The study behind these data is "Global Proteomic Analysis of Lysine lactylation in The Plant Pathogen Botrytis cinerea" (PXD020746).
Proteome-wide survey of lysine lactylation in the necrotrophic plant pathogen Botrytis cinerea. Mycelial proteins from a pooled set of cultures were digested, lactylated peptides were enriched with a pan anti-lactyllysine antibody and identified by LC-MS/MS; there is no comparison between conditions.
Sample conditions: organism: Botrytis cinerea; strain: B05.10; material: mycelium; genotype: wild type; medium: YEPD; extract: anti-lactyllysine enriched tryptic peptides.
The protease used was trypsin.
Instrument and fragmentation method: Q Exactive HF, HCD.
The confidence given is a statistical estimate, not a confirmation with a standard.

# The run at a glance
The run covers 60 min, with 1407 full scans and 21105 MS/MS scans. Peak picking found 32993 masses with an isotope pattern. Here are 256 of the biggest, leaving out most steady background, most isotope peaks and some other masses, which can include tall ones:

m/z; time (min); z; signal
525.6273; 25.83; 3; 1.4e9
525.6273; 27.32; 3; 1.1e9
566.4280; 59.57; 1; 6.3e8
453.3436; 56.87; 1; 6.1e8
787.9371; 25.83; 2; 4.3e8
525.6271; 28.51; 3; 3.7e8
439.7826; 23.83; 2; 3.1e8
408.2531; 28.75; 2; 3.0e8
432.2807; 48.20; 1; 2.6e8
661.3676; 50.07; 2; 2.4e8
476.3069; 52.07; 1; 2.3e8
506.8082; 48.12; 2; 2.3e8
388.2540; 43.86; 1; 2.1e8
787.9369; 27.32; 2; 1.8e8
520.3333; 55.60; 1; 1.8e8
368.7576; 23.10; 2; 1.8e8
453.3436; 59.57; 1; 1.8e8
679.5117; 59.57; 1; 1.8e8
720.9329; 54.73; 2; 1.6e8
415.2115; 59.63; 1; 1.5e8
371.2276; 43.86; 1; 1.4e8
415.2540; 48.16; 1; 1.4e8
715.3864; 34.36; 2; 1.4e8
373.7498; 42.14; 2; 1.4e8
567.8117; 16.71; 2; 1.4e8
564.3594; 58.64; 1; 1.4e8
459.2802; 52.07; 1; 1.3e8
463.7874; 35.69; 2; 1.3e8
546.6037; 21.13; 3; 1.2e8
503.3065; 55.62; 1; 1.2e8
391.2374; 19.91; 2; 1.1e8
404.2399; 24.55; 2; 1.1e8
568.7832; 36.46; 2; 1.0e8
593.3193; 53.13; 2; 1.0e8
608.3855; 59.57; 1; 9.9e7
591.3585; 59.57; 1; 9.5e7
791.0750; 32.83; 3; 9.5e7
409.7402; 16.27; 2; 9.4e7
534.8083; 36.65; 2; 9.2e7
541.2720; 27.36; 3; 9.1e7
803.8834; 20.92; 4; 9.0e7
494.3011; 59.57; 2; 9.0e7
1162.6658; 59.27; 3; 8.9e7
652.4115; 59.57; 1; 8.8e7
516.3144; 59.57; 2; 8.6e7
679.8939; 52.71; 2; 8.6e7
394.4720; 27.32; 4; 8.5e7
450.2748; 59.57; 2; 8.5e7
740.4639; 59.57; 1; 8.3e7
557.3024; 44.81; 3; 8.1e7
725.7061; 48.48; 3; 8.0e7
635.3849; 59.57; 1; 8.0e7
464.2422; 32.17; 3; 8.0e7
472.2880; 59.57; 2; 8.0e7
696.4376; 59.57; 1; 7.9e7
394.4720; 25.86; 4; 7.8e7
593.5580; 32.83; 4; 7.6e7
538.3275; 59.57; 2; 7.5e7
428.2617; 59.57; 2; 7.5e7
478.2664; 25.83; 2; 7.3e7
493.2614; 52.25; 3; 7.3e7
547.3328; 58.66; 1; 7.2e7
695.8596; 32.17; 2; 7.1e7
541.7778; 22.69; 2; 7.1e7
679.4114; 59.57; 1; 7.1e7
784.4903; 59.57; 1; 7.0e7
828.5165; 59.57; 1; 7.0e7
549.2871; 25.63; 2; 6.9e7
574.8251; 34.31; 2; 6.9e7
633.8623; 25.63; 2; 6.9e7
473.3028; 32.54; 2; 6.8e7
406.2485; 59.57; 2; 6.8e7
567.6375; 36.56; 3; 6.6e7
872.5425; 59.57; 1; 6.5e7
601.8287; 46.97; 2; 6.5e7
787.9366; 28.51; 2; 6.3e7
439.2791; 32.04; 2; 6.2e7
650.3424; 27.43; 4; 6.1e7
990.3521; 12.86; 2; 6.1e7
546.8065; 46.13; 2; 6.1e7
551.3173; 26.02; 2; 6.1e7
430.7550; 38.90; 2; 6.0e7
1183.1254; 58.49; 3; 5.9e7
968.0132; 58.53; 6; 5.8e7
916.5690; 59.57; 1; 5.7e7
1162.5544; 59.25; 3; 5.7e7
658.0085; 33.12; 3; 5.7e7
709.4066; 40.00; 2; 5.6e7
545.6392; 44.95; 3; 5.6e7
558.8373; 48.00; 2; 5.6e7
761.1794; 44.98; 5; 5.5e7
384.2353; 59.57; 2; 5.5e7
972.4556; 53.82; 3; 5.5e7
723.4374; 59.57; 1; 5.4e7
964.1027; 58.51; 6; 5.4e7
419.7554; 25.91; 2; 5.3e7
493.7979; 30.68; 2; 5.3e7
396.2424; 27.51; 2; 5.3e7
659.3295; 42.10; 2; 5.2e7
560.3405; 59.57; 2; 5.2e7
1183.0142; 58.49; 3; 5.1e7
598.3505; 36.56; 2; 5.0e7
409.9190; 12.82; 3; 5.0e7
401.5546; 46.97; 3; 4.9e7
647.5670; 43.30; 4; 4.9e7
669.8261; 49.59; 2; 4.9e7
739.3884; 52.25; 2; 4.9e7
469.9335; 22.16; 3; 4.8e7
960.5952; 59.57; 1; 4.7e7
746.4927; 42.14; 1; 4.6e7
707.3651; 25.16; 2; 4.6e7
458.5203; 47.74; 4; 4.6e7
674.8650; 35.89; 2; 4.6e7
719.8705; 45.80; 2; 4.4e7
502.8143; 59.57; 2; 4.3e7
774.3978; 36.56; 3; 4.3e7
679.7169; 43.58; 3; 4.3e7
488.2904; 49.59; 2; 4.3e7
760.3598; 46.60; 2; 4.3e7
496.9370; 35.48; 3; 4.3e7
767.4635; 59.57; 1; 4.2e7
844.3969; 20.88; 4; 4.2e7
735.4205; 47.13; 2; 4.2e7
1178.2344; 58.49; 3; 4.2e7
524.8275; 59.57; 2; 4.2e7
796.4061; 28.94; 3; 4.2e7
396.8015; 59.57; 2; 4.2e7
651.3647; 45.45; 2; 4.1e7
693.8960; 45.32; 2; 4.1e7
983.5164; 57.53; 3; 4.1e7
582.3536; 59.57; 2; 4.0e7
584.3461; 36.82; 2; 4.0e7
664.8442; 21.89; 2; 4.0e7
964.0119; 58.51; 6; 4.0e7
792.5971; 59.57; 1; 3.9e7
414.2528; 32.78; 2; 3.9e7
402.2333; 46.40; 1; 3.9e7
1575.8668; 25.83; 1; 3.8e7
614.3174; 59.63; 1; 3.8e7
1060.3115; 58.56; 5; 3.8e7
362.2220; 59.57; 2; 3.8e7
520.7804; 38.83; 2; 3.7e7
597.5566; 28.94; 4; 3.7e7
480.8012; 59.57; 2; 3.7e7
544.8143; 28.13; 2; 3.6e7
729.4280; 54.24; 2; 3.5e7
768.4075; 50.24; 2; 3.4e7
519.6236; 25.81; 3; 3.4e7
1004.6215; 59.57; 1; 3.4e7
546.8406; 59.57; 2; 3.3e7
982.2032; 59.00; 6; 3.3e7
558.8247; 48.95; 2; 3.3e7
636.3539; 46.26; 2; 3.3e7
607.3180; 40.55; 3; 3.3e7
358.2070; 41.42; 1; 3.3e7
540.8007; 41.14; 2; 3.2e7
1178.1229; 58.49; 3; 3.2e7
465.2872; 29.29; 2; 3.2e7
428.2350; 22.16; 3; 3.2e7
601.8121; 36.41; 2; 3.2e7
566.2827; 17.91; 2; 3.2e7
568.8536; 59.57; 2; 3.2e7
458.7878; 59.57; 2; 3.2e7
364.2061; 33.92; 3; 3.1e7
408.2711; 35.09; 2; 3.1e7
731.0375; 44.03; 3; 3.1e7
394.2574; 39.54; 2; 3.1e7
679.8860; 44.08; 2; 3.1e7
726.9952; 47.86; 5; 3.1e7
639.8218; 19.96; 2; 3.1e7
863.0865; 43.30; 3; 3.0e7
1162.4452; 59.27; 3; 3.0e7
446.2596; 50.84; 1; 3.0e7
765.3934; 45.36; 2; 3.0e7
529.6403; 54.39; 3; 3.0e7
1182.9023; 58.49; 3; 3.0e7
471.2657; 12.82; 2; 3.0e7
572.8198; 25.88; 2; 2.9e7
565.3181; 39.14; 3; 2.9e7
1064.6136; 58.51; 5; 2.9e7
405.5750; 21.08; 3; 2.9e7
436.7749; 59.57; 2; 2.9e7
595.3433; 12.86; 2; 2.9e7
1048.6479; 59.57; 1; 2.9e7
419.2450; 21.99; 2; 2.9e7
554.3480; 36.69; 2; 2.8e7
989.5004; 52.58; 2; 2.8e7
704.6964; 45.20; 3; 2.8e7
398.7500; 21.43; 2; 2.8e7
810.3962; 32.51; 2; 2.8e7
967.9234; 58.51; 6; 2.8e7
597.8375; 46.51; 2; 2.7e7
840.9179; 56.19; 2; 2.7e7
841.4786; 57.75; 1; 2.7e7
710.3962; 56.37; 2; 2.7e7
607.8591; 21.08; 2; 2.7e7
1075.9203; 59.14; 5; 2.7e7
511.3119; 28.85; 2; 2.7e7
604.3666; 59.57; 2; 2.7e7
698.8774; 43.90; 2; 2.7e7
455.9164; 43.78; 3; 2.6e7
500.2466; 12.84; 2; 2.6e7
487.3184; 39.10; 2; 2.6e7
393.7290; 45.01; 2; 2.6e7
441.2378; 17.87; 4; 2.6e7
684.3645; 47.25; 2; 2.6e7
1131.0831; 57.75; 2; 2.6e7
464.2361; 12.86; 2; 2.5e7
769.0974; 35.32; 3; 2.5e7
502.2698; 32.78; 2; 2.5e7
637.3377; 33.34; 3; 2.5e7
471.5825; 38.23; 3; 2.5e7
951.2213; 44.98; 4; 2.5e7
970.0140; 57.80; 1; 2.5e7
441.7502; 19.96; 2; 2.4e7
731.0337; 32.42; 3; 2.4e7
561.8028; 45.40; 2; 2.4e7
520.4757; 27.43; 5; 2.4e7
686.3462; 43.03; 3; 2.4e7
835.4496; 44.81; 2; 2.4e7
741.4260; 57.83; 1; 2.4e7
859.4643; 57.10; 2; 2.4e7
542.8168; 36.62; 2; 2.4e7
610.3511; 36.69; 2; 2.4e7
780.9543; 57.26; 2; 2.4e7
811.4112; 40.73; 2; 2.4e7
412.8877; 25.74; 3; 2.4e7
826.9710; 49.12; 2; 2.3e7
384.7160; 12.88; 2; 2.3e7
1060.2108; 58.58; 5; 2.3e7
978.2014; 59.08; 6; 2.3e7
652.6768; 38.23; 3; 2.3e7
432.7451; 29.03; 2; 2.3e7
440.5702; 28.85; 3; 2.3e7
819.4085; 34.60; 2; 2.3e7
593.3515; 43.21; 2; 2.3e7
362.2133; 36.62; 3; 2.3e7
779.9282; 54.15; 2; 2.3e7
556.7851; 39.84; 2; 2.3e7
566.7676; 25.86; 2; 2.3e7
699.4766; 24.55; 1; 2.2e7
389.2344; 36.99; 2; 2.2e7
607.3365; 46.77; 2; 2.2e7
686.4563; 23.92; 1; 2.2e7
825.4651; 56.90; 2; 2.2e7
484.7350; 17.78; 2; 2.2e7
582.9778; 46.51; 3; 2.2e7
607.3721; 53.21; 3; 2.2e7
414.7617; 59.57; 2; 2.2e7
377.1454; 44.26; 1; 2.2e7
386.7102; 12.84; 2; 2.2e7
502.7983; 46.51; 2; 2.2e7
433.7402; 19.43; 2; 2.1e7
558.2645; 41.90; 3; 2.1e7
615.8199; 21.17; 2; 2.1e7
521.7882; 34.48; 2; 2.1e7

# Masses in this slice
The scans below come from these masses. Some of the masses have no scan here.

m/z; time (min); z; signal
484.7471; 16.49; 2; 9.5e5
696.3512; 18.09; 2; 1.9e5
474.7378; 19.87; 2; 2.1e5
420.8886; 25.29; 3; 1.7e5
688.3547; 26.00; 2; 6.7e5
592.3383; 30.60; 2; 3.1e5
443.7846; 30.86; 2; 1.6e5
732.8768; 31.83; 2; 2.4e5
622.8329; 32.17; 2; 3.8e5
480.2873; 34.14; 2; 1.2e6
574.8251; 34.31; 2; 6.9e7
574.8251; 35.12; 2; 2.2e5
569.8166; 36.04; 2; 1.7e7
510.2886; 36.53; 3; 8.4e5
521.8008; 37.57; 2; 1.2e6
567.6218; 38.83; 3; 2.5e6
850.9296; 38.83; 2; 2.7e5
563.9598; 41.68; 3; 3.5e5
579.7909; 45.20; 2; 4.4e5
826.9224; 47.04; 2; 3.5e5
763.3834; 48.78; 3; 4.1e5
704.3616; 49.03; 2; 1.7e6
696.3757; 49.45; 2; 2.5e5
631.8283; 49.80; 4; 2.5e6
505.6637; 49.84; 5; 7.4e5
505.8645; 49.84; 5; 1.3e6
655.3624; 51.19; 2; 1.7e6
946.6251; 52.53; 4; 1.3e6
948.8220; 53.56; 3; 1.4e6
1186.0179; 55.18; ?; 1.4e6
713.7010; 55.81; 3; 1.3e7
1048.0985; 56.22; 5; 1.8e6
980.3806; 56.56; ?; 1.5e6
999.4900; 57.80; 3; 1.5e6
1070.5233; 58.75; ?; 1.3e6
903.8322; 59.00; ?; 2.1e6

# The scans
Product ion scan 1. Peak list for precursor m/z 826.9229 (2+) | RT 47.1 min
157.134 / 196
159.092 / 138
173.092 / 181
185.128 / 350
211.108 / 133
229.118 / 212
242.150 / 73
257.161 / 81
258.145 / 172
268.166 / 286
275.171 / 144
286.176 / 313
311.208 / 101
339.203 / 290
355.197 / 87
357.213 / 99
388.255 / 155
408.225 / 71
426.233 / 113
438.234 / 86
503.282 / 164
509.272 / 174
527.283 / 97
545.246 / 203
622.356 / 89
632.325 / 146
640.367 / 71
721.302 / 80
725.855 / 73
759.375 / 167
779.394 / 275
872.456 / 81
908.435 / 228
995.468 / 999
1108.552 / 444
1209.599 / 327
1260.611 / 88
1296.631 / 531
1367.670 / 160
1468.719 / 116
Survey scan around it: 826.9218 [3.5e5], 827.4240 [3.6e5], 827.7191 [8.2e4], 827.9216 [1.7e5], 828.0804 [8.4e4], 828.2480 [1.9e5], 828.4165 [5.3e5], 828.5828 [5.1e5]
Fragment ions:
995.47 y8
1296.63 y11
1108.55 y9
185.13 b2
1209.60 y10
286.18 b3
339.20 b4-H2O
268.17 b3-H2O
779.39 y6
908.44 y7
229.12 int. DI
157.13 a2
173.09 int. AT
258.15 y2-NH3
503.28 y4
1367.67 y12
388.26 y3
632.33 y5
275.17 y2
1468.72 y13
426.23 b5-H2O
357.21 b4
527.28 b6-H2O
257.16 y2-H2O
242.15 int. IQ
725.86 y13-H2O 2+
640.37 b7-H2O
Putative peptide: LATASTLSEFEDIQK
Match confidence: secure

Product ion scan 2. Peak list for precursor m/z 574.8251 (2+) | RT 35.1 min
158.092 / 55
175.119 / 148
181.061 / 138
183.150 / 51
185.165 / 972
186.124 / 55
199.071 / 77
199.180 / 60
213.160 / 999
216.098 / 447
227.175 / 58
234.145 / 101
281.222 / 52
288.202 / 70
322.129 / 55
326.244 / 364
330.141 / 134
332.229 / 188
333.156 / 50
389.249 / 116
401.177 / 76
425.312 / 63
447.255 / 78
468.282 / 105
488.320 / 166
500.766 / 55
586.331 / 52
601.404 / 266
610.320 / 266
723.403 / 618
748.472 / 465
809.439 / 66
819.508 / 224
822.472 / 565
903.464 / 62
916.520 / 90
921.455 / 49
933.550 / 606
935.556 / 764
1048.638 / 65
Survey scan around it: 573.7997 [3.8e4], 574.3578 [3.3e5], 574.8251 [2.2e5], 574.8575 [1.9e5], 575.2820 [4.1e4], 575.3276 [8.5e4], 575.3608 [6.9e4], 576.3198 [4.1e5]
Fragment ions:
933.55 y7
748.47 y5
216.10 b2
601.40 y4
819.51 y6
488.32 y3
175.12 y1
330.14 b3
389.25 y2
916.52 y7-NH3
199.07 b2-NH3
401.18 b4
158.09 y1-NH3
333.16 int. NAF
Putative peptide: SQNAFLVK[hydroxyisobutyryl]R
Match confidence: probable

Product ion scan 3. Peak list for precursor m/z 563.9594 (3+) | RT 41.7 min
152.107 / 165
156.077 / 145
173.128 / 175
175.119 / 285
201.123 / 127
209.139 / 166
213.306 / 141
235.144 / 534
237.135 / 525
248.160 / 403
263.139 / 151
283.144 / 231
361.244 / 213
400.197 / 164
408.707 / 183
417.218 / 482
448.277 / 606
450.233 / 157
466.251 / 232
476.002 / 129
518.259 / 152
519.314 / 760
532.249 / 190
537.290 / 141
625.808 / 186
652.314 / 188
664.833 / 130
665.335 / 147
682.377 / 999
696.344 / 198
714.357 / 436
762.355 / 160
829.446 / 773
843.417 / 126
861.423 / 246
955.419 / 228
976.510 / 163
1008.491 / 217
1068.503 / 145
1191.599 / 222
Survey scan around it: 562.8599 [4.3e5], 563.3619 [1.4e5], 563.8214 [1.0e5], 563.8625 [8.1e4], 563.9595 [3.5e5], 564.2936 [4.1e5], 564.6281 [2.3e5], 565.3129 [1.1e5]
Fragment ions:
682.38 y6
829.45 y7
519.31 y5
448.28 y4
235.14 a2
237.14 int. VH
714.36 b6
248.16 y2
861.42 b7
1191.60 y10
1008.49 b8
361.24 y3
696.34 b6-H2O
173.13 int. SL-CO
209.14 int. VH-CO
400.20 int. YVH
976.51 y8
263.14 b2
665.34 y11 2+ M+1
664.83 y11 2+
201.12 int. SL
843.42 b7-H2O
Putative peptide: VYVHNTFFYASLTK
Match confidence: secure

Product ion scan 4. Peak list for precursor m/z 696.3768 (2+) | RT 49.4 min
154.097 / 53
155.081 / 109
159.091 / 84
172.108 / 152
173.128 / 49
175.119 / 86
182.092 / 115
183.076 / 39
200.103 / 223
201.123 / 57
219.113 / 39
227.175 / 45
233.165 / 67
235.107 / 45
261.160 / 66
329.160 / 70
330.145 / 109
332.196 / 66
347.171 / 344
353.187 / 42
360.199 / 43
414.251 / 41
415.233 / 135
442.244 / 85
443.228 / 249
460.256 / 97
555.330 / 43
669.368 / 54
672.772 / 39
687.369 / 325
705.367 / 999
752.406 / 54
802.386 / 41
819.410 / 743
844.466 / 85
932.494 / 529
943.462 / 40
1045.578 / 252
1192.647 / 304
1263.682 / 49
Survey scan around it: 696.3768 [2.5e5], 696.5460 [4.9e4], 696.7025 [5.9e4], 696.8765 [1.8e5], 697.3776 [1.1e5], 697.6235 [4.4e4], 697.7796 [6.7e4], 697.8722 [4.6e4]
Fragment ions:
705.37 y6
819.41 y7
932.49 y8
347.17 b3
1192.65 y10
1045.58 y9
443.23 b4-NH3
200.10 b2
172.11 a2
182.09 b2-H2O
330.15 b3-NH3
460.26 b4
175.12 y1
442.24 b4-H2O
329.16 b3-H2O
233.17 int. FL-CO
261.16 int. FL
332.20 int. AFL
669.37 b6-H2O
1263.68 y11
227.18 int. LL
360.20 y3
555.33 b5-H2O
353.19 y6 2+
802.39 y7-NH3
183.08 b2-NH3
219.11 int. AF
Putative peptide: QAFLLNPTFANR
Match confidence: secure

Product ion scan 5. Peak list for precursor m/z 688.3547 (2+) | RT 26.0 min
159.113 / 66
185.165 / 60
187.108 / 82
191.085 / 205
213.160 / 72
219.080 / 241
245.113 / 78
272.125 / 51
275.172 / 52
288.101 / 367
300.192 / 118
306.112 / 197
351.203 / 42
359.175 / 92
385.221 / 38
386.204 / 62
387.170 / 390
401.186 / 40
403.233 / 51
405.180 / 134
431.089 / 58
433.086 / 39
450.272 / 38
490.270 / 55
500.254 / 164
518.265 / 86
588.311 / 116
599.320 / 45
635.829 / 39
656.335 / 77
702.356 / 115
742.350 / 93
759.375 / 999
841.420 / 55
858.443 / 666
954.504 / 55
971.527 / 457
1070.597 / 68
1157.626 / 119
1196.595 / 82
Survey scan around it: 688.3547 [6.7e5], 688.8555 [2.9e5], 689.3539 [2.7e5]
Fragment ions:
759.38 y7
858.44 y8
971.53 y9
387.17 b4-H2O
288.10 b3-H2O
219.08 b2
191.09 a2
306.11 b3
500.25 b5-H2O
405.18 b4
1157.63 y11
300.19 int. SVL
588.31 y5
702.36 y6
742.35 y7-NH3
518.27 b5
187.11 int. SV
213.16 int. VL
1070.60 y10
159.11 int. SV-CO
386.20 y3-NH3
185.17 int. VL-CO
841.42 y8-NH3
954.50 y9-NH3
490.27 a5
275.17 y2
403.23 y3
599.32 b6-H2O
635.83 y12-H2O 2+
385.22 y3-H2O
Putative peptide: SMSVLVGNGQQQK
Match confidence: secure

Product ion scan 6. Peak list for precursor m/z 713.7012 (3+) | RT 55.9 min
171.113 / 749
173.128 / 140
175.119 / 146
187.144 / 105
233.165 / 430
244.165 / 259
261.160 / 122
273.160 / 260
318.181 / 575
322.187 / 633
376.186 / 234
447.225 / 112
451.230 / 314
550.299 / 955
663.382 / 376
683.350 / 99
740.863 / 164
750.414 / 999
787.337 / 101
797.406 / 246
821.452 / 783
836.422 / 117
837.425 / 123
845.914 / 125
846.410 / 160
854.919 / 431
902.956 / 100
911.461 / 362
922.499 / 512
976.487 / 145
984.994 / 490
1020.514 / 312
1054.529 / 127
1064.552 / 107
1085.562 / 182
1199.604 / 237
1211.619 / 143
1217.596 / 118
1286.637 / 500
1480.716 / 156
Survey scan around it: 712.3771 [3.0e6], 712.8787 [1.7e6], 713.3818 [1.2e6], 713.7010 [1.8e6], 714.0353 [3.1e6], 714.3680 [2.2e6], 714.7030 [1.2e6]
Fragment ions:
750.41 y6
550.30 y4
821.45 y7
171.11 b2
322.19 y2
318.18 b3
922.50 y8
1286.64 y11
984.99 y17 2+
854.92 y15 2+
233.17 int. FI-CO
663.38 y5
911.46 y16 2+
451.23 y3
1020.51 y18 2+
797.41 y14 2+
1199.60 y10
376.19 int. FID
1085.56 y9
740.86 y13 2+
846.41 y15-NH3 2+
1480.72 y13
175.12 y1
976.49 y17-NH3 2+
1054.53 b10
845.91 y15-H2O 2+
261.16 int. FI
1217.60 b11
836.42 b16-NH3 2+
447.23 int. AFID
Putative peptide: VAFIDIGHSNYTASIVEFR
Match confidence: secure

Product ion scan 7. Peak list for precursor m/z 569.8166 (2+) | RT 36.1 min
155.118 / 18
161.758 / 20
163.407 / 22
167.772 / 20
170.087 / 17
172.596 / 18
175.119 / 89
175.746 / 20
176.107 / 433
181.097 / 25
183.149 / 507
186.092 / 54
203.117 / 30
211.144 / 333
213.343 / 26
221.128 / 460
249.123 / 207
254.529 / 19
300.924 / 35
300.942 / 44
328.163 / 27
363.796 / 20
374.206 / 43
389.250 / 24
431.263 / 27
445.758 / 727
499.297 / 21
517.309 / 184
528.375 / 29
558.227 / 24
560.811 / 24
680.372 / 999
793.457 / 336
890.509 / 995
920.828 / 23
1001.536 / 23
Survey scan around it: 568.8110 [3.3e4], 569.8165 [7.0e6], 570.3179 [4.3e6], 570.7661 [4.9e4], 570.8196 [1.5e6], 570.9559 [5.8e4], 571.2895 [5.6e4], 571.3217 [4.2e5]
Fragment ions:
680.37 y4
890.51 y6
445.76 y6 2+
183.15 int. PL-CO
221.13 a2
793.46 y5
211.14 int. PL
249.12 b2
517.31 y3
175.12 y1
374.21 int. PLY
328.16 b3-H2O
560.81 prec-H2O 2+
389.25 y2
499.30 y3-H2O
Putative peptide: FTPLYQK[hydroxyisobutyryl]R
Match confidence: probable

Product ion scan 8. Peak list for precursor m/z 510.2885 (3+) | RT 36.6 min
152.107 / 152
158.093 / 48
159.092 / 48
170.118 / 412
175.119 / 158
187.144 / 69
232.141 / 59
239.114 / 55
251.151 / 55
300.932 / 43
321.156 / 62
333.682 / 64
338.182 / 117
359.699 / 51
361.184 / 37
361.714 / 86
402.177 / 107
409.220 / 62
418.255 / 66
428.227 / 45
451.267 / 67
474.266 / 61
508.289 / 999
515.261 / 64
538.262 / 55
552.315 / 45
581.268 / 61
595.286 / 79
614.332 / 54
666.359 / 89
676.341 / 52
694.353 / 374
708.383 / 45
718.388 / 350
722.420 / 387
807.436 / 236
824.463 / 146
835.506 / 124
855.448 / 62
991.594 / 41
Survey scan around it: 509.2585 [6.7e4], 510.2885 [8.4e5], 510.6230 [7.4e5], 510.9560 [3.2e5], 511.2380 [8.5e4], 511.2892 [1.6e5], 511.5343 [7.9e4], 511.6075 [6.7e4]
Fragment ions:
508.29 y4
722.42 y5
694.35 b7
807.44 b8
175.12 y1
835.51 y6
338.18 y2
666.36 a7
361.71 y5 2+
595.29 b6
451.27 y3
418.26 y6 2+
409.22 b4
321.16 y2-NH3
538.26 b5
676.34 b7-H2O
158.09 y1-NH3
552.32 y9-NH3 2+
708.38 y12 2+
991.59 y8
Putative peptide: LSAHEGVLK[hydroxyisobutyryl]GLYR
Match confidence: probable

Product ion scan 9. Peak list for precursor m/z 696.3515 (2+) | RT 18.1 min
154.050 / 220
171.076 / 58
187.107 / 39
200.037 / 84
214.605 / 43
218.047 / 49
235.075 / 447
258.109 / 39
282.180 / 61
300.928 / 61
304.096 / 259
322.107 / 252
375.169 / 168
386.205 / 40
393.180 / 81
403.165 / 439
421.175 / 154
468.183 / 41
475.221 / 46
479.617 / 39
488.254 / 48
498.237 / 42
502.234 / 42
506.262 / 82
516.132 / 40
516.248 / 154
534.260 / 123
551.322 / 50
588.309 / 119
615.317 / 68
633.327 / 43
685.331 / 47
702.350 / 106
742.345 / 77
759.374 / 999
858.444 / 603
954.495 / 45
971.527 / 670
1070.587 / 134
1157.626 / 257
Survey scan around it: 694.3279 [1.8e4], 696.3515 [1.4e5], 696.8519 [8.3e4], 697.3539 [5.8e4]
Compared with scan 5, the neutral mass is about 15.99 Da heavier. Shared peaks include scan 5's y5, y6, y7, y8, y9, y10 and y11. Shifted by that mass: scan 5's b2 to 235.08, b3 to 322.11, b4 to 421.18, b5 to 534.26.
Fragment ions:
759.37 y7
971.53 y9
858.44 y8
235.08 b2
403.17 b4-H2O
304.10 b3-H2O
1157.63 y11
322.11 b3
421.18 b4
516.25 b5-H2O
1070.59 y10
534.26 b5
588.31 y5
702.35 y6
506.26 a5
393.18 a4
742.35 y7-NH3
615.32 b6-H2O
171.08 b2-CH4SO
685.33 y6-NH3
954.50 y9-NH3
633.33 b6
386.21 y3-NH3
187.11 int. SV
258.11 b3-CH4SO
Putative peptide: SM[Oxidation]SVLVGNGQQQK
Match confidence: secure

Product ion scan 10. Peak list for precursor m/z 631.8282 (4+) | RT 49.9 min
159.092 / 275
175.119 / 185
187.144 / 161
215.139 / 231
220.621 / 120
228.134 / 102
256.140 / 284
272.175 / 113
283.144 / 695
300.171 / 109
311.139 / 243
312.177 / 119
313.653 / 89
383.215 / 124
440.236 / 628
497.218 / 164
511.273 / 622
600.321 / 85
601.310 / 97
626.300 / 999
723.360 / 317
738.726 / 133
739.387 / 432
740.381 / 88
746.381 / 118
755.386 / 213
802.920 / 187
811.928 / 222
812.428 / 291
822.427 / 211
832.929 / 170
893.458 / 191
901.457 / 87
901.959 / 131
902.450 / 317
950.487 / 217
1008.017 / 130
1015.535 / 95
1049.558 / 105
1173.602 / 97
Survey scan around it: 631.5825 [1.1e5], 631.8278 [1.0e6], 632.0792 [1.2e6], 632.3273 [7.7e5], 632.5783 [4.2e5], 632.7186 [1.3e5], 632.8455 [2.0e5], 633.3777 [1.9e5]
Fragment ions:
626.30 y6
283.14 a2
440.24 y4
511.27 y5
739.39 y7
902.45 y8
812.43 b14 2+ M+1
256.14 y5 2+
159.09 Imm-W
311.14 b2
811.93 b14 2+
755.39 b13 2+
893.46 b15 2+
802.92 b14-H2O 2+
175.12 y1
832.93 y16 2+
497.22 b3
738.73 y20 3+
901.96 y17 2+ M+1
383.22 y3
220.62 y4 2+
312.18 y2
746.38 b13-H2O 2+
272.18 int. WL-CO
300.17 int. WL
601.31 y17 3+
1173.60 y11
1015.54 y9
313.65 y6 2+
901.46 y17 2+
Putative peptide: YFWLLHGLSPHGTIYIDAGAHR
Match confidence: secure
Looks chimeric with: TLVQVGLC[Carbamidomethyl]AFR/2 at m/z 632.35, with b2 215.14, y6 723.36, y7 822.43, y8 950.49, y9 1049.56

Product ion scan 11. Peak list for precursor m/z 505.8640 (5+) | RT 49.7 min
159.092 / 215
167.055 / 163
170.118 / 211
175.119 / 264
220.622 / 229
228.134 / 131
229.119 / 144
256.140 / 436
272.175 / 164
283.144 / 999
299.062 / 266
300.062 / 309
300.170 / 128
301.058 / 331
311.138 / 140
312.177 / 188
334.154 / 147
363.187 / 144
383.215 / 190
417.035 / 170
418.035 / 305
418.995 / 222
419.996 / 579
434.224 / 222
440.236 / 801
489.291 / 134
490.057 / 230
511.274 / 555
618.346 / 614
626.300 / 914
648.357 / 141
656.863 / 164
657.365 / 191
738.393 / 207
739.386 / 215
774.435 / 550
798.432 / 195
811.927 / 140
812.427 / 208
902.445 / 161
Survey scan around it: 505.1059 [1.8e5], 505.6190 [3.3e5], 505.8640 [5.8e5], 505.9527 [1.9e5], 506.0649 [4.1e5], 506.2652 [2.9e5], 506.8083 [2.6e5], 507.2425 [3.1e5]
Fragment ions:
283.14 a2
626.30 y6
440.24 y4
511.27 y5
256.14 y5 2+
175.12 y1
220.62 y4 2+
159.09 Imm-W
739.39 y7
812.43 b14 2+ M+1
383.22 y3
312.18 y2
272.18 int. WL-CO
902.45 y8
334.15 int. FW
229.12 int. ID
311.14 b2
811.93 b14 2+
300.17 int. WL
Putative peptide: YFWLLHGLSPHGTIYIDAGAHR at M+1
Match confidence: probable

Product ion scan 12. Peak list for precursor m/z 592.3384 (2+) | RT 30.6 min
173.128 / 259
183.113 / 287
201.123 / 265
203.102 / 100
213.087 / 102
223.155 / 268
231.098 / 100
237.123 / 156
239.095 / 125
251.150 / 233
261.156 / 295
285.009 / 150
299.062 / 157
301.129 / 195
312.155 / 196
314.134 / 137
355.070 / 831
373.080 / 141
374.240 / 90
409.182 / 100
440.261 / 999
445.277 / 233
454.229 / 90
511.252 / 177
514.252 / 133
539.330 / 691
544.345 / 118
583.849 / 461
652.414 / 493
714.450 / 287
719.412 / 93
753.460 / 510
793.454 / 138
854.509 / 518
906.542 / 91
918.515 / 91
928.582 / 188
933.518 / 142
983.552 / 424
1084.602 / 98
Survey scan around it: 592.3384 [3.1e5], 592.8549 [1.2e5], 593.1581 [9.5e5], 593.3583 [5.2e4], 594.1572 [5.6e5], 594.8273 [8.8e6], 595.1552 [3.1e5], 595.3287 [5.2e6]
Fragment ions:
440.26 y4
539.33 y5
854.51 y8
753.46 y7
652.41 y6
983.55 y9
183.11 b2-H2O
201.12 b2
173.13 a2
312.16 b3-H2O
514.25 b5-H2O
213.09 int. TE-H2O
231.10 int. TE
203.10 int. TT
1084.60 y10
Putative peptide: VTETTIVPAPR
Match confidence: secure

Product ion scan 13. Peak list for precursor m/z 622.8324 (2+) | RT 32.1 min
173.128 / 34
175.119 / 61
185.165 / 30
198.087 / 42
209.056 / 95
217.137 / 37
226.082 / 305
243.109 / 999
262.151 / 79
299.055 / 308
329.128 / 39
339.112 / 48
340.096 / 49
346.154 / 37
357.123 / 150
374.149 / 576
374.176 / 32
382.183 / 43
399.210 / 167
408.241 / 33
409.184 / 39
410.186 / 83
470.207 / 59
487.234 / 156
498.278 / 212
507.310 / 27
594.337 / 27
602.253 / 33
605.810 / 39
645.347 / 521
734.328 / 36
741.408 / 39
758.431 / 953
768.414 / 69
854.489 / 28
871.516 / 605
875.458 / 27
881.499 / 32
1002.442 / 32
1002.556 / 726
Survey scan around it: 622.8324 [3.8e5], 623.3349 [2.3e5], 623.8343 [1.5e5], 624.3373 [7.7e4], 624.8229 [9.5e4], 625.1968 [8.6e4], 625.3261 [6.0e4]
Fragment ions:
243.11 b2
758.43 y6
1002.56 y8
871.52 y7
374.15 b3
645.35 y5
226.08 b2-NH3
498.28 y4
399.21 y3
487.23 b4
357.12 b3-NH3
262.15 y2
175.12 y1
470.21 b4-NH3
382.18 y3-NH3
741.41 y6-NH3
346.15 a3
854.49 y7-NH3
Putative peptide: NQMIIFVHSR
Match confidence: favoured
Other possibilities: NQMLIFVHSR [outside chance]

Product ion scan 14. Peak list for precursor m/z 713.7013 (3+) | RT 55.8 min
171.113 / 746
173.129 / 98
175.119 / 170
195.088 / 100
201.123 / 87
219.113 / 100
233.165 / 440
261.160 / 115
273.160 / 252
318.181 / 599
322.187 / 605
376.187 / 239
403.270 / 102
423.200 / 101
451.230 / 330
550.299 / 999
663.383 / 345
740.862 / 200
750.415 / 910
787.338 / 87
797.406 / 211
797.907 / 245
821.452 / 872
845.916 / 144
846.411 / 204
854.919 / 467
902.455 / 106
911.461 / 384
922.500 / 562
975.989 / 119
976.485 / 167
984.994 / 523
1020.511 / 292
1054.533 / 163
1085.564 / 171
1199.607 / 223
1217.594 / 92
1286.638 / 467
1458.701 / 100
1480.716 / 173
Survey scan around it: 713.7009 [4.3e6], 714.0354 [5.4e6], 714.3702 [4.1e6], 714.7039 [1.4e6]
The same precursor as scan 6 and at about the same time. The peaks in common include that scan's y11, y13, y13 2+, y14 2+, y15 2+, y16 2+, y17 2+ and y18 2+.
Fragment ions:
550.30 y4
750.42 y6
821.45 y7
171.11 b2
322.19 y2
318.18 b3
922.50 y8
984.99 y17 2+
1286.64 y11
854.92 y15 2+
233.17 int. FI-CO
911.46 y16 2+
663.38 y5
451.23 y3
1020.51 y18 2+
797.91 y14 2+ M+1
376.19 int. FID
1199.61 y10
797.41 y14 2+
846.41 y15-NH3 2+
740.86 y13 2+
1480.72 y13
1085.56 y9
175.12 y1
976.49 y17-NH3 2+
1054.53 b10
845.92 y15-H2O 2+
975.99 y17-H2O 2+
261.16 int. FI
902.46 y16-H2O 2+
423.20 int. DIGH
219.11 int. AF
1458.70 b14-H2O
195.09 int. GH
173.13 int. SI-CO
1217.59 b11
201.12 int. SI
Putative peptide: VAFIDIGHSNYTASIVEFR
Match confidence: secure

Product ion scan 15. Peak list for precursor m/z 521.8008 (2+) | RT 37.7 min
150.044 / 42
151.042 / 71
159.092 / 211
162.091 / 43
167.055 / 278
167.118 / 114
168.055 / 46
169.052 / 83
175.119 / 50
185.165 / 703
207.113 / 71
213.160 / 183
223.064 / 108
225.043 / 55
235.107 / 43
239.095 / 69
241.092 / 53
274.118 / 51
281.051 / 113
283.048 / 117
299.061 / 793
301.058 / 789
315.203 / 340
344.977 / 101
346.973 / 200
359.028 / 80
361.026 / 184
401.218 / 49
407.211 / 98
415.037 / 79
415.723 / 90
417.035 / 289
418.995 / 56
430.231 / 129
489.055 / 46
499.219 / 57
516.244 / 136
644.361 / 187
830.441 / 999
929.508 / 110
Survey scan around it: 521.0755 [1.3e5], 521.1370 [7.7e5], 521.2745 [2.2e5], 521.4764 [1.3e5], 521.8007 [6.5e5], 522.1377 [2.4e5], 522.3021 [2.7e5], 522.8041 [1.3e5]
Fragment ions:
830.44 y6
185.17 a2
315.20 y3
159.09 Imm-W
644.36 y5
213.16 b2
516.24 int. WK[hydroxyisobutyryl]D
430.23 y4
929.51 y7
407.21 y6-NH3 2+
415.72 y6 2+
401.22 int. WK[hydroxyisobutyryl]
Putative peptide: LVWK[hydroxyisobutyryl]DPAK
Match confidence: probable

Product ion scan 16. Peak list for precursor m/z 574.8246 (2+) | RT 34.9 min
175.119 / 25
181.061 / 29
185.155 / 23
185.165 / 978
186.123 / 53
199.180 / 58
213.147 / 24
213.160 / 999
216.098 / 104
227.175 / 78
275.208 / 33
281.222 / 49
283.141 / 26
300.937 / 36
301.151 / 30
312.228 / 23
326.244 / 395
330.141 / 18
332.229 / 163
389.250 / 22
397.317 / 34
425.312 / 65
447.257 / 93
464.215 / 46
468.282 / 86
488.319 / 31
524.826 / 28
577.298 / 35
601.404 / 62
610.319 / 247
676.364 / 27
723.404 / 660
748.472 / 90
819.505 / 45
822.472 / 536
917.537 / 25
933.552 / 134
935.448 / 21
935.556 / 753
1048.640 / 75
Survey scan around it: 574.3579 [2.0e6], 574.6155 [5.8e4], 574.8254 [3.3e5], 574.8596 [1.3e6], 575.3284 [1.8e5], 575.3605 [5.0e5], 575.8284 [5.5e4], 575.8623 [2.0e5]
Fragment ions:
933.55 y7
216.10 b2
748.47 y5
601.40 y4
819.51 y6
488.32 y3
175.12 y1
389.25 y2
330.14 b3
Putative peptide: SQNAFLVK[hydroxyisobutyryl]R
Match confidence: uncertain

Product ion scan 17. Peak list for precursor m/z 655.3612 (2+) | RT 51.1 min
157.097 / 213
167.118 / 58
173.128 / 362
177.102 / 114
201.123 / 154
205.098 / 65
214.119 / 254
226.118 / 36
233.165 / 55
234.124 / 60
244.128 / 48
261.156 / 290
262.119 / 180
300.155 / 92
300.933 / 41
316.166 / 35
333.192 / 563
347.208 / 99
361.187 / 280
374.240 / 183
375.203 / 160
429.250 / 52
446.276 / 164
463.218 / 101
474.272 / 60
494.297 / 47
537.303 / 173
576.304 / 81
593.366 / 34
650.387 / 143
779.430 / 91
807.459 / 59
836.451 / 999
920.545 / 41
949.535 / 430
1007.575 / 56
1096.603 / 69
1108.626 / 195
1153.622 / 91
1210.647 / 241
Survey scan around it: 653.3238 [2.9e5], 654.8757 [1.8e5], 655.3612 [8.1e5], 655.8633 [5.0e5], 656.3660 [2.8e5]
Fragment ions:
836.45 y7
333.19 a4
949.54 y8
261.16 y2
361.19 b4
214.12 b3
1210.65 y11
157.10 b2
374.24 y3
262.12 int. GGF
537.30 y4
446.28 a5
375.20 int. GGFI
650.39 y5
177.10 int. GF-CO
463.22 int. GELY
300.16 int. IGE
1153.62 y10
779.43 y6
1096.60 y9
205.10 int. GF
474.27 b5
244.13 y2-NH3
Putative peptide: VGGFIGELYINK
Match confidence: secure

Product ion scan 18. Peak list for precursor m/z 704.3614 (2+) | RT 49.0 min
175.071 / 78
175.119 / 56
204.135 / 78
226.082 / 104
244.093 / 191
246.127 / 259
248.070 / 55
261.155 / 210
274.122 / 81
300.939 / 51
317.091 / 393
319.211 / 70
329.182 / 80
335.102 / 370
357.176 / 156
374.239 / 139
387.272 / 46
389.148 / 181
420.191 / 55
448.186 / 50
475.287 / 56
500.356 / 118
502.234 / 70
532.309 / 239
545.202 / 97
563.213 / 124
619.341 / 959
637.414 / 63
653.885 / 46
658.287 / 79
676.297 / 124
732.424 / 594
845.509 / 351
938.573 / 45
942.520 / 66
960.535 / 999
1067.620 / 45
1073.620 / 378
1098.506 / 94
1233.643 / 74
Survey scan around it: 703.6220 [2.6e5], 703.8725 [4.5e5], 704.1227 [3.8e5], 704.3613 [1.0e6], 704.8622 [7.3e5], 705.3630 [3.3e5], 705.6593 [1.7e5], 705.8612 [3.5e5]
Fragment ions:
960.54 y10
619.34 y7
732.42 y8
317.09 b3-H2O
1073.62 y11
335.10 b3
845.51 y9
246.13 int. C[Carbamidomethyl]I-CO
532.31 y6
261.16 y3
389.15 int. C[Carbamidomethyl]ID
374.24 y4
563.21 b5
676.30 b6
545.20 b5-H2O
274.12 int. C[Carbamidomethyl]I
329.18 int. GTLG
658.29 b6-H2O
204.14 y2
175.07 b2
1233.64 y12
502.23 int. C[Carbamidomethyl]IDL
942.52 y10-H2O
475.29 y5
420.19 a4
248.07 int. SC[Carbamidomethyl]
448.19 b4
Putative peptide: SSC[Carbamidomethyl]IDLISGTLGGK
Match confidence: secure

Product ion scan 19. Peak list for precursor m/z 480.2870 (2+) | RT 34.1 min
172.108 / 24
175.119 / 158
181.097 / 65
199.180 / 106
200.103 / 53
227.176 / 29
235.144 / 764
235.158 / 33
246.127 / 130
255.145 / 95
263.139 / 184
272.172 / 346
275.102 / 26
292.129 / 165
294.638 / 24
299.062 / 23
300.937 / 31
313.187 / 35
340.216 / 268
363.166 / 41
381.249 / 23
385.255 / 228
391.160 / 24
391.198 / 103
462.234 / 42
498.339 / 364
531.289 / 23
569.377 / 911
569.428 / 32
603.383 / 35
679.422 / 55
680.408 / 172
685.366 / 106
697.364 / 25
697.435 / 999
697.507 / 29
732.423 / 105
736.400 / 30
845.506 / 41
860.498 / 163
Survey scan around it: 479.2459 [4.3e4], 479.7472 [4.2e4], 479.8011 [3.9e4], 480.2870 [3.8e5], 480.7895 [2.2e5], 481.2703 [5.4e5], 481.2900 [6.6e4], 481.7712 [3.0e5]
Fragment ions:
697.44 y6
569.38 y5
235.14 a2
498.34 y4
272.17 y2
385.26 y3
263.14 b2
680.41 y6-NH3
292.13 int. YQ
860.50 y7
175.12 y1
199.18 int. LL-CO
391.20 b3
255.15 y2-NH3
200.10 int. QA
462.23 b4
363.17 int. YQA
313.19 int. QAL
227.18 int. LL
172.11 int. QA-CO
Putative peptide: VYQALLPR
Match confidence: secure

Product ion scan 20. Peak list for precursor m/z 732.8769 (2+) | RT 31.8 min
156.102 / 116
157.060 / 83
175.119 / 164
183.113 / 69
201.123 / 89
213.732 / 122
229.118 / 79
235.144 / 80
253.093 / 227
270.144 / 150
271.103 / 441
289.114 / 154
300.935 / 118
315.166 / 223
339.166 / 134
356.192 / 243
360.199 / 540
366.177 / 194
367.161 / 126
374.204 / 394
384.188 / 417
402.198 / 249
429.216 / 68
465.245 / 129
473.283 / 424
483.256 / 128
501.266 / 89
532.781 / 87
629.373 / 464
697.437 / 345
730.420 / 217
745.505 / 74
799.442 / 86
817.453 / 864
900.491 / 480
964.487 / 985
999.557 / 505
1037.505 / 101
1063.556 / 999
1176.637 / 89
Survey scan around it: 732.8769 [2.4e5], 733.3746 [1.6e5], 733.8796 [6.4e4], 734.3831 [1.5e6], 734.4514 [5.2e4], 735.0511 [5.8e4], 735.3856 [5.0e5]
Fragment ions:
1063.56 y10
964.49 y9
817.45 y8
360.20 y3
999.56 y10-CH4SO
900.49 y9-CH4SO
629.37 y6
271.10 b4-H2O
473.28 y4
384.19 b5-H2O
374.20 a5
402.20 b5
730.42 y7
175.12 y1
289.11 b4
483.26 b6-H2O
501.27 b6
201.12 int. SI
1176.64 y11
799.44 y8-H2O
183.11 int. SI-H2O
Putative peptide: GGSSIVM[Oxidation]STGVIGQR
Match confidence: secure

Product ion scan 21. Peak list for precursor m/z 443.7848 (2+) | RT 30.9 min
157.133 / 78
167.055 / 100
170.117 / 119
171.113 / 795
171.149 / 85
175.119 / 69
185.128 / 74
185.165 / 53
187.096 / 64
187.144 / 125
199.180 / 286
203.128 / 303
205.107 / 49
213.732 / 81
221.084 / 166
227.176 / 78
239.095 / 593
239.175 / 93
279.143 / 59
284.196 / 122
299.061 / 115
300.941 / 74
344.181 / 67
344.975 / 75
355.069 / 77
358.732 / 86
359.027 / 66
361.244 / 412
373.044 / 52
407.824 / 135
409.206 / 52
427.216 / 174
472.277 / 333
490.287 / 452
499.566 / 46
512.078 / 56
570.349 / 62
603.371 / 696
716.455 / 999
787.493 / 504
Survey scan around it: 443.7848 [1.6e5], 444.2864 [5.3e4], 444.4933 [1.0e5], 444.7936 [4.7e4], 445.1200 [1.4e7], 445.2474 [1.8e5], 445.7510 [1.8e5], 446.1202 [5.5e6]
Fragment ions:
716.46 y6
171.11 b2
603.37 y5
787.49 y7
490.29 y4
361.24 y3
472.28 y4-H2O
199.18 int. LI-CO
284.20 b3
358.73 y6 2+
227.18 int. LI
157.13 int. AL-CO
185.13 int. AL
344.18 int. IET
Putative peptide: VALIETLK
Match confidence: secure

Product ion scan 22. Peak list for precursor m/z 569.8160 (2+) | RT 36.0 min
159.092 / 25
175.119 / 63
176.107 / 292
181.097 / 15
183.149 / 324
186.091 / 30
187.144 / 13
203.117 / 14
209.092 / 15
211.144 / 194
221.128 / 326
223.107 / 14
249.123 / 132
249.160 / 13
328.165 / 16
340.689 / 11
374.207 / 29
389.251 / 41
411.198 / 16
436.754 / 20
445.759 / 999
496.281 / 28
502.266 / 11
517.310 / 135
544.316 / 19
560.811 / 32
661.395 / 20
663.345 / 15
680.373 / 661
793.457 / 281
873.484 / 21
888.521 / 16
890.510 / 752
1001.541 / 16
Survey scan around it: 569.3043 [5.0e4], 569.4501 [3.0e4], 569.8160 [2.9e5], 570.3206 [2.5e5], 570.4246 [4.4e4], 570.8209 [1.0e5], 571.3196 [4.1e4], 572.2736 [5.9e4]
The same precursor as scan 7 and at about the same time. The peaks in common include that scan's b2, y1, y2, y3, y4, y5, y6 and y6 2+.
Fragment ions:
445.76 y6 2+
890.51 y6
680.37 y4
221.13 a2
183.15 int. PL-CO
793.46 y5
211.14 int. PL
517.31 y3
249.12 b2
175.12 y1
389.25 y2
560.81 prec-H2O 2+
374.21 int. PLY
496.28 y7 2+
873.48 y6-NH3
328.17 b3-H2O
663.35 y4-NH3
502.27 int. PLYQ
340.69 y4 2+
Putative peptide: FTPLYQK[hydroxyisobutyryl]R
Match confidence: probable

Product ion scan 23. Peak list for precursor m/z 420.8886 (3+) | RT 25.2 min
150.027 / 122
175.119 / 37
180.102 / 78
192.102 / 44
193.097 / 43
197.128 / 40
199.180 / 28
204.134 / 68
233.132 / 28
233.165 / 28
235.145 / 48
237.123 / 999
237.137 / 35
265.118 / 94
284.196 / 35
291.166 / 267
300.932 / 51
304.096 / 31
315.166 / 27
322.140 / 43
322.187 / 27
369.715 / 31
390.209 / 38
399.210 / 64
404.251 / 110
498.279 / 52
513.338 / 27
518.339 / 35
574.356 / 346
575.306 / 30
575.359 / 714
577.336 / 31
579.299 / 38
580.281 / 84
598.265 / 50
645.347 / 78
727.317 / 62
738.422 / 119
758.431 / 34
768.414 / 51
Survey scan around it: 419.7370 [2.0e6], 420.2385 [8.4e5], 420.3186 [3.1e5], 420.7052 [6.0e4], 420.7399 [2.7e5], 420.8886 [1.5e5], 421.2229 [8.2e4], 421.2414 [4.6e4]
Fragment ions:
645.35 y5
399.21 y3
498.28 y4
175.12 y1
758.43 y6
Putative peptide: NQM[Oxidation]IIFVHSR
Match confidence: uncertain
Other possibilities: NQM[Oxidation]LIFVHSR [outside chance]

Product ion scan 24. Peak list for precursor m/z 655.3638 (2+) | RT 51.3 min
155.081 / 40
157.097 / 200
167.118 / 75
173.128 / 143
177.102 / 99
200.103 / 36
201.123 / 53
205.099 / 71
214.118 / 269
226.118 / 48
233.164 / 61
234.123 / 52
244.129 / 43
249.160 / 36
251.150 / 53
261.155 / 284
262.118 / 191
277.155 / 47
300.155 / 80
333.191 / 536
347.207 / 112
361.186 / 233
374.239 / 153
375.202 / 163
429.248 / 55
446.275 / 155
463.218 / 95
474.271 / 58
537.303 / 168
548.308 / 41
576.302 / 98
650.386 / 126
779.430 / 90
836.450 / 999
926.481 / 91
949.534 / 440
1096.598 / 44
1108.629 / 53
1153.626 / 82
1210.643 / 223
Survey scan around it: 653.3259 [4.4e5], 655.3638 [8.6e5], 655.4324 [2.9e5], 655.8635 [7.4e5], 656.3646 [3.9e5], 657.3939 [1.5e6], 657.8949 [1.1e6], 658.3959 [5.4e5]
The same precursor as scan 17 and at about the same time. Shared peaks include scan 17's y4, y5, y6, y7, y8, y9, y10 and y11.
Fragment ions:
836.45 y7
333.19 a4
949.53 y8
261.16 y2
214.12 b3
361.19 b4
1210.64 y11
157.10 b2
262.12 int. GGF
537.30 y4
375.20 int. GGFI
446.28 a5
374.24 y3
650.39 y5
177.10 int. GF-CO
463.22 int. GELY
779.43 y6
1153.63 y10
300.16 int. IGE
205.10 int. GF
474.27 b5
277.16 int. LY
1096.60 y9
244.13 y2-NH3
249.16 int. LY-CO
Putative peptide: VGGFIGELYINK
Match confidence: secure

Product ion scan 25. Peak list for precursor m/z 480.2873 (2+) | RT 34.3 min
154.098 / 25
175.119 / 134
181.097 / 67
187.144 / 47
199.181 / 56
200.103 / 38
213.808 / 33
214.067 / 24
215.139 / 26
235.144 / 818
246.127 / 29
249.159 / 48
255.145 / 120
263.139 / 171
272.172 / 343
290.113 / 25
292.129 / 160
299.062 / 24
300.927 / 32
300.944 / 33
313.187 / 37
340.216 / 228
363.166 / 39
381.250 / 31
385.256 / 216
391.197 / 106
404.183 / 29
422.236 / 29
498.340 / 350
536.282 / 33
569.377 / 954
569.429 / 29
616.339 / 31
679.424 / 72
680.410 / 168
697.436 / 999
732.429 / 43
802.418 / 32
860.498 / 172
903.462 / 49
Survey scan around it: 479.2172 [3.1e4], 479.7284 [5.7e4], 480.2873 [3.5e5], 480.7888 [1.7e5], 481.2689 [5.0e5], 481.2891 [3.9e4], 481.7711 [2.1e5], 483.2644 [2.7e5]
The same precursor as scan 19 and at about the same time. Recurring here: that scan's b3, y1, y2, y3, y4, y5, y6 and y7.
Fragment ions:
697.44 y6
569.38 y5
235.14 a2
498.34 y4
272.17 y2
385.26 y3
860.50 y7
263.14 b2
680.41 y6-NH3
292.13 int. YQ
175.12 y1
255.15 y2-NH3
391.20 b3
363.17 int. YQA
200.10 int. QA
313.19 int. QAL
422.24 y7-NH3 2+
Putative peptide: VYQALLPR
Match confidence: secure

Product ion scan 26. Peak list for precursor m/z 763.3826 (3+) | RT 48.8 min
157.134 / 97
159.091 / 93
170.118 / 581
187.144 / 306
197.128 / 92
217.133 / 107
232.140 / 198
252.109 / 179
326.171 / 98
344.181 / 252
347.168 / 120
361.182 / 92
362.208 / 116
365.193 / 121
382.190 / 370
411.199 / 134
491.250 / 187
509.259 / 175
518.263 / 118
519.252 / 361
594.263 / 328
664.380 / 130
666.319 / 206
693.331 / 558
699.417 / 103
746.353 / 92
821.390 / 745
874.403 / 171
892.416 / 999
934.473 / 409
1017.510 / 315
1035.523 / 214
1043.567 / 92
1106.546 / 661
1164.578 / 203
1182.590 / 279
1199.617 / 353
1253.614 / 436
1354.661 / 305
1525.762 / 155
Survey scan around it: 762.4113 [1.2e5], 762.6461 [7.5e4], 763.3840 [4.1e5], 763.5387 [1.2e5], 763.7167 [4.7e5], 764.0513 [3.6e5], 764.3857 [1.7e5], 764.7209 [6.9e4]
Fragment ions:
892.42 y8
821.39 b7
1106.55 y9
693.33 b6
1253.61 y10
934.47 b8
382.19 y7 2+
519.25 y5
594.26 b5
1017.51 b9-H2O
1354.66 y11
1182.59 b10
344.18 int. K[hydroxyisobutyryl]E
1035.52 b9
666.32 y6
1164.58 b10-H2O
232.14 y2
491.25 int. FK[hydroxyisobutyryl]E
252.11 b2
509.26 b9-H2O 2+
874.40 y8-H2O
1525.76 b12
411.20 b7 2+
365.19 b3
347.17 b6 2+
518.26 b9 2+
362.21 int. FK[hydroxyisobutyryl]
326.17 int. K[hydroxyisobutyryl]E-H2O
361.18 y3
746.35 y7-NH3
Putative peptide: NHIDNVQITFK[hydroxyisobutyryl]EPFGTEGR
Match confidence: probable

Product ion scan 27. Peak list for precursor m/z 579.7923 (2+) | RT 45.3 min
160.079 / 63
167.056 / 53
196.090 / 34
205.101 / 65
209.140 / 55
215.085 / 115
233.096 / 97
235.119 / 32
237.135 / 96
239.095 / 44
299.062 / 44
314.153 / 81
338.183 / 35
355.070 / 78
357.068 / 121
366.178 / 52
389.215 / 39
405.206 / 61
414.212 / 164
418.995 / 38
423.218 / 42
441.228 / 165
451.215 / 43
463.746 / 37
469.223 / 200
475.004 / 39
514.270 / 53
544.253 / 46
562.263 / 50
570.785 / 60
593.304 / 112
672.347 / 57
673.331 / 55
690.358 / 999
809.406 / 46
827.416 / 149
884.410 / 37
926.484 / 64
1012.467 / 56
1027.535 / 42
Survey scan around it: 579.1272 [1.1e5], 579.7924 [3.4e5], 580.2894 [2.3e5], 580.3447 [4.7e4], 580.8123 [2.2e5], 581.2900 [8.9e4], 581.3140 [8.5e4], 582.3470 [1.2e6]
Fragment ions:
690.36 y7
469.22 b4
441.23 a4
414.21 y8 2+
827.42 y8
215.09 b2-H2O
593.30 y6
233.10 b2
237.14 int. VH
314.15 b3-H2O
205.10 a2
926.48 y9
570.79 prec-H2O 2+
1012.47 b10
209.14 int. VH-CO
673.33 y7-NH3
514.27 y10 2+
544.25 int. PGFGGQ
451.22 b4-H2O
1027.54 y10
389.22 y4
884.41 b9
463.75 y9 2+
338.18 int. TVH
235.12 int. HP
Putative peptide: MTVHPGFGGQK
Match confidence: secure

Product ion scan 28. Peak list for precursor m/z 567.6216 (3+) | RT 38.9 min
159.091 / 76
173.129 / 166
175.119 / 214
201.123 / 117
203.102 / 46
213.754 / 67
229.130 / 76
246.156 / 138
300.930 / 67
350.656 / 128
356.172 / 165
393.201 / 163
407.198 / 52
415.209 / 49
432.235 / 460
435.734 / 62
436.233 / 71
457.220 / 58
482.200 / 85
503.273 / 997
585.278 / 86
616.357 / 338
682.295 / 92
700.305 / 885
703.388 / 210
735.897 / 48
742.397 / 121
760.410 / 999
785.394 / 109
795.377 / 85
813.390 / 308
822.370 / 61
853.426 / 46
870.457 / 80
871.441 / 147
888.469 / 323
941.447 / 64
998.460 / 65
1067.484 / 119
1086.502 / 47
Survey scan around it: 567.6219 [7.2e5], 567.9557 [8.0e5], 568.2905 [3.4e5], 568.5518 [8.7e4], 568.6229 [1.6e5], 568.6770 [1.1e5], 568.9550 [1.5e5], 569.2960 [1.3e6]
Fragment ions:
760.41 y7
503.27 y4
700.31 b6
432.24 y3
616.36 y5
888.47 y8
813.39 b7
175.12 y1
703.39 y6
173.13 int. SI-CO
356.17 b3
871.44 y8-NH3
246.16 y2
350.66 b6 2+
742.40 y7-H2O
1067.48 b10-H2O
201.12 int. SI
785.39 a7
682.30 b6-H2O
585.28 b5
482.20 int. HTQD
795.38 b7-H2O
870.46 y8-H2O
229.13 y2-NH3
159.09 Imm-W
998.46 b9
941.45 b8
435.73 y8-H2O 2+
457.22 b4
407.20 b7 2+
415.21 y3-NH3
Putative peptide: AFHTQDIQGSIAWAR
Match confidence: secure

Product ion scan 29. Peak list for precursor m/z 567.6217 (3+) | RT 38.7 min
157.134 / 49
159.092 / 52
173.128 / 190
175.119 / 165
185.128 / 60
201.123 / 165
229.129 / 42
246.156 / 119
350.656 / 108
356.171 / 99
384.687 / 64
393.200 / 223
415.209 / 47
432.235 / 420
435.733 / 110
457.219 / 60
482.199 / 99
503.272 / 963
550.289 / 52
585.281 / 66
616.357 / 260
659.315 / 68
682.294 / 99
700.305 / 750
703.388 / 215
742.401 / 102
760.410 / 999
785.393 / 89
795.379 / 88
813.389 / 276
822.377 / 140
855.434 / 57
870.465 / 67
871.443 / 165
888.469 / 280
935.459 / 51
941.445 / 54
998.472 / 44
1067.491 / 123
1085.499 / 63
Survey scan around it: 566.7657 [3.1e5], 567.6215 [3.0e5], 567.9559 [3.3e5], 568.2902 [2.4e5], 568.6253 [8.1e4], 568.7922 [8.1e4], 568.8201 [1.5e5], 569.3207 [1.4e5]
Same precursor as scan 28 and at about the same time. Shared peaks include scan 28's y1, y2, y3, y4, y5, y6, y7 and y8.
Fragment ions:
760.41 y7
503.27 y4
700.31 b6
432.24 y3
888.47 y8
813.39 b7
616.36 y5
703.39 y6
173.13 int. SI-CO
201.12 int. SI
871.44 y8-NH3
175.12 y1
1067.49 b10-H2O
246.16 y2
435.73 y8-H2O 2+
350.66 b6 2+
742.40 y7-H2O
682.29 b6-H2O
482.20 int. HTQD
356.17 b3
785.39 a7
795.38 b7-H2O
870.47 y8-H2O
585.28 b5
1085.50 b10
457.22 b4
185.13 int. IA
941.45 b8
159.09 Imm-W
157.13 int. IA-CO
415.21 y3-NH3
998.47 b9
229.13 y2-NH3
Putative peptide: AFHTQDIQGSIAWAR
Match confidence: secure

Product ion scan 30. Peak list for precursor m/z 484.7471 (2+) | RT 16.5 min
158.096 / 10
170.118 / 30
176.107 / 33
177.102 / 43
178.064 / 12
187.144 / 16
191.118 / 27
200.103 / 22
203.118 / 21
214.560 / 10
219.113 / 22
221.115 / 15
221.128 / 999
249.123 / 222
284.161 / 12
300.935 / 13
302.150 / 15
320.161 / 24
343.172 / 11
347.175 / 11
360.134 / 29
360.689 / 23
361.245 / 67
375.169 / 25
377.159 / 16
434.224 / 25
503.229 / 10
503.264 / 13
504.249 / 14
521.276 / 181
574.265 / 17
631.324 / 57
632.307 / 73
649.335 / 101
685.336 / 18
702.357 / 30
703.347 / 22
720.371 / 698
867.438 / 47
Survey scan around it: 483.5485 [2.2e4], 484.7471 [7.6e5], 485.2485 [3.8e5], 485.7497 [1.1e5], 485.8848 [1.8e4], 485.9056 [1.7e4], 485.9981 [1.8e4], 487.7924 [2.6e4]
Fragment ions:
221.13 a2
720.37 y5
249.12 b2
521.28 y3
649.34 y4
632.31 y4-NH3
361.25 y2
631.32 y4-H2O
867.44 y6
360.13 int. AQC[Carbamidomethyl]
191.12 int. FA-CO
375.17 int. C[Carbamidomethyl]K[hydroxyisobutyryl]
434.22 y6 2+
320.16 b3
360.69 y5 2+
219.11 int. FA
200.10 int. AQ
703.35 y5-NH3
574.27 int. AQC[Carbamidomethyl]K[hydroxyisobutyryl]
302.15 b3-H2O
504.25 y3-NH3
503.26 y3-H2O
347.18 int. C[Carbamidomethyl]K[hydroxyisobutyryl]-CO
503.23 int. QC[Carbamidomethyl]K[hydroxyisobutyryl]
Putative peptide: TFAQC[Carbamidomethyl]K[hydroxyisobutyryl]K
Match confidence: probable

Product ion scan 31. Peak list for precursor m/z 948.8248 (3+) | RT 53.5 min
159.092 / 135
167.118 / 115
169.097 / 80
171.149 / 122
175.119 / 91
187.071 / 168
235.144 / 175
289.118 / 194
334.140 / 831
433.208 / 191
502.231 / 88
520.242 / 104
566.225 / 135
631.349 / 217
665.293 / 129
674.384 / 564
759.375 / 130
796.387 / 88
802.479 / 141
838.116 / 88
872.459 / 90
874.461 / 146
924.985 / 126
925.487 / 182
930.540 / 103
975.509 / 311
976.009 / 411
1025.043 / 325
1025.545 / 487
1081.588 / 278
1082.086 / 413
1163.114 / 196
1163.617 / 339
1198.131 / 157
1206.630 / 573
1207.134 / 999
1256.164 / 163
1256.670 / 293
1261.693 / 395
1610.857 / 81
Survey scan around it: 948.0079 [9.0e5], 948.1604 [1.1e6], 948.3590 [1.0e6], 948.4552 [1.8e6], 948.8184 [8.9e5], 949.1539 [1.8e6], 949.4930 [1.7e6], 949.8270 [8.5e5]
Fragment ions:
1207.13 y21 2+ M+1
334.14 b3
1206.63 y21 2+
674.38 y6
1025.55 y18 2+ M+1
1082.09 y19 2+ M+1
976.01 y17 2+ M+1
1261.69 y11
1163.62 y20 2+ M+1
1025.04 y18 2+
975.51 y17 2+
1256.67 y22 2+ M+1
1081.59 y19 2+
631.35 y11 2+
1163.11 y20 2+
433.21 b4
925.49 y16 2+ M+1
187.07 b2
1256.16 y22 2+
874.46 y15 2+
802.48 y7
665.29 b6-H2O
924.99 y16 2+
520.24 b5
930.54 y8
175.12 y1
796.39 b7
502.23 b5-H2O
1610.86 y14
Putative peptide: DAFVSYLVTTHTTFPSFQKPTTTVR
Match confidence: secure

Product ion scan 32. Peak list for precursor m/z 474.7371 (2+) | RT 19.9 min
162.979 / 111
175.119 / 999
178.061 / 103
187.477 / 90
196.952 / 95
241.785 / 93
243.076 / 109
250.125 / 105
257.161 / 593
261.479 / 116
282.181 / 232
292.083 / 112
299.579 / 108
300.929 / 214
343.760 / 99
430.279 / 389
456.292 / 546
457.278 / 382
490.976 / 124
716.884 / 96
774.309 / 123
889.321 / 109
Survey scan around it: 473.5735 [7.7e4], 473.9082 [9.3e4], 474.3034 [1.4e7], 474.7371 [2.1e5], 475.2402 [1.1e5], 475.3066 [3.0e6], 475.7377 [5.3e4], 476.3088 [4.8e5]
Fragment ions: no assignments
Putative peptide: unassigned

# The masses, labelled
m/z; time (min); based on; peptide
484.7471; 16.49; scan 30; TFAQC[Carbamidomethyl]K[hydroxyisobutyryl]K
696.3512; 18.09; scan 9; SM[Oxidation]SVLVGNGQQQK
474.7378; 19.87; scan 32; not assigned
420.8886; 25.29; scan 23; NQM[Oxidation]IIFVHSR (I or L uncertain)
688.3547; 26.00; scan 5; SMSVLVGNGQQQK
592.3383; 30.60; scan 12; VTETTIVPAPR
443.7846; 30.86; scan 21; VALIETLK
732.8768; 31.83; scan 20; GGSSIVM[Oxidation]STGVIGQR
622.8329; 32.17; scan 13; NQMIIFVHSR (I or L uncertain)
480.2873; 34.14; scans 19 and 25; VYQALLPR
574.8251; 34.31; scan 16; SQNAFLVK[hydroxyisobutyryl]R (only a guess)
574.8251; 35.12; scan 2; SQNAFLVK[hydroxyisobutyryl]R
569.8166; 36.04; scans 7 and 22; FTPLYQK[hydroxyisobutyryl]R
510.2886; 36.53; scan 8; LSAHEGVLK[hydroxyisobutyryl]GLYR
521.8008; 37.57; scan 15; LVWK[hydroxyisobutyryl]DPAK
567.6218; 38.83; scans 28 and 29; AFHTQDIQGSIAWAR
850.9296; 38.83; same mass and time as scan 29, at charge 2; AFHTQDIQGSIAWAR
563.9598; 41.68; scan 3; VYVHNTFFYASLTK
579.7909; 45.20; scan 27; MTVHPGFGGQK
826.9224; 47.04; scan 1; LATASTLSEFEDIQK
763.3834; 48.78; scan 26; NHIDNVQITFK[hydroxyisobutyryl]EPFGTEGR
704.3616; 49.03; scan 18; SSC[Carbamidomethyl]IDLISGTLGGK
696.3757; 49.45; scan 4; QAFLLNPTFANR
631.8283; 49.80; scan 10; YFWLLHGLSPHGTIYIDAGAHR
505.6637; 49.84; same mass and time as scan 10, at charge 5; YFWLLHGLSPHGTIYIDAGAHR
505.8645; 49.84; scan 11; YFWLLHGLSPHGTIYIDAGAHR at M+1
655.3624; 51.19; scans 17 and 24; VGGFIGELYINK
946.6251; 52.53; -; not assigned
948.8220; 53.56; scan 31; DAFVSYLVTTHTTFPSFQKPTTTVR
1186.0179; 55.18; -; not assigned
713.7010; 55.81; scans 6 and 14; VAFIDIGHSNYTASIVEFR
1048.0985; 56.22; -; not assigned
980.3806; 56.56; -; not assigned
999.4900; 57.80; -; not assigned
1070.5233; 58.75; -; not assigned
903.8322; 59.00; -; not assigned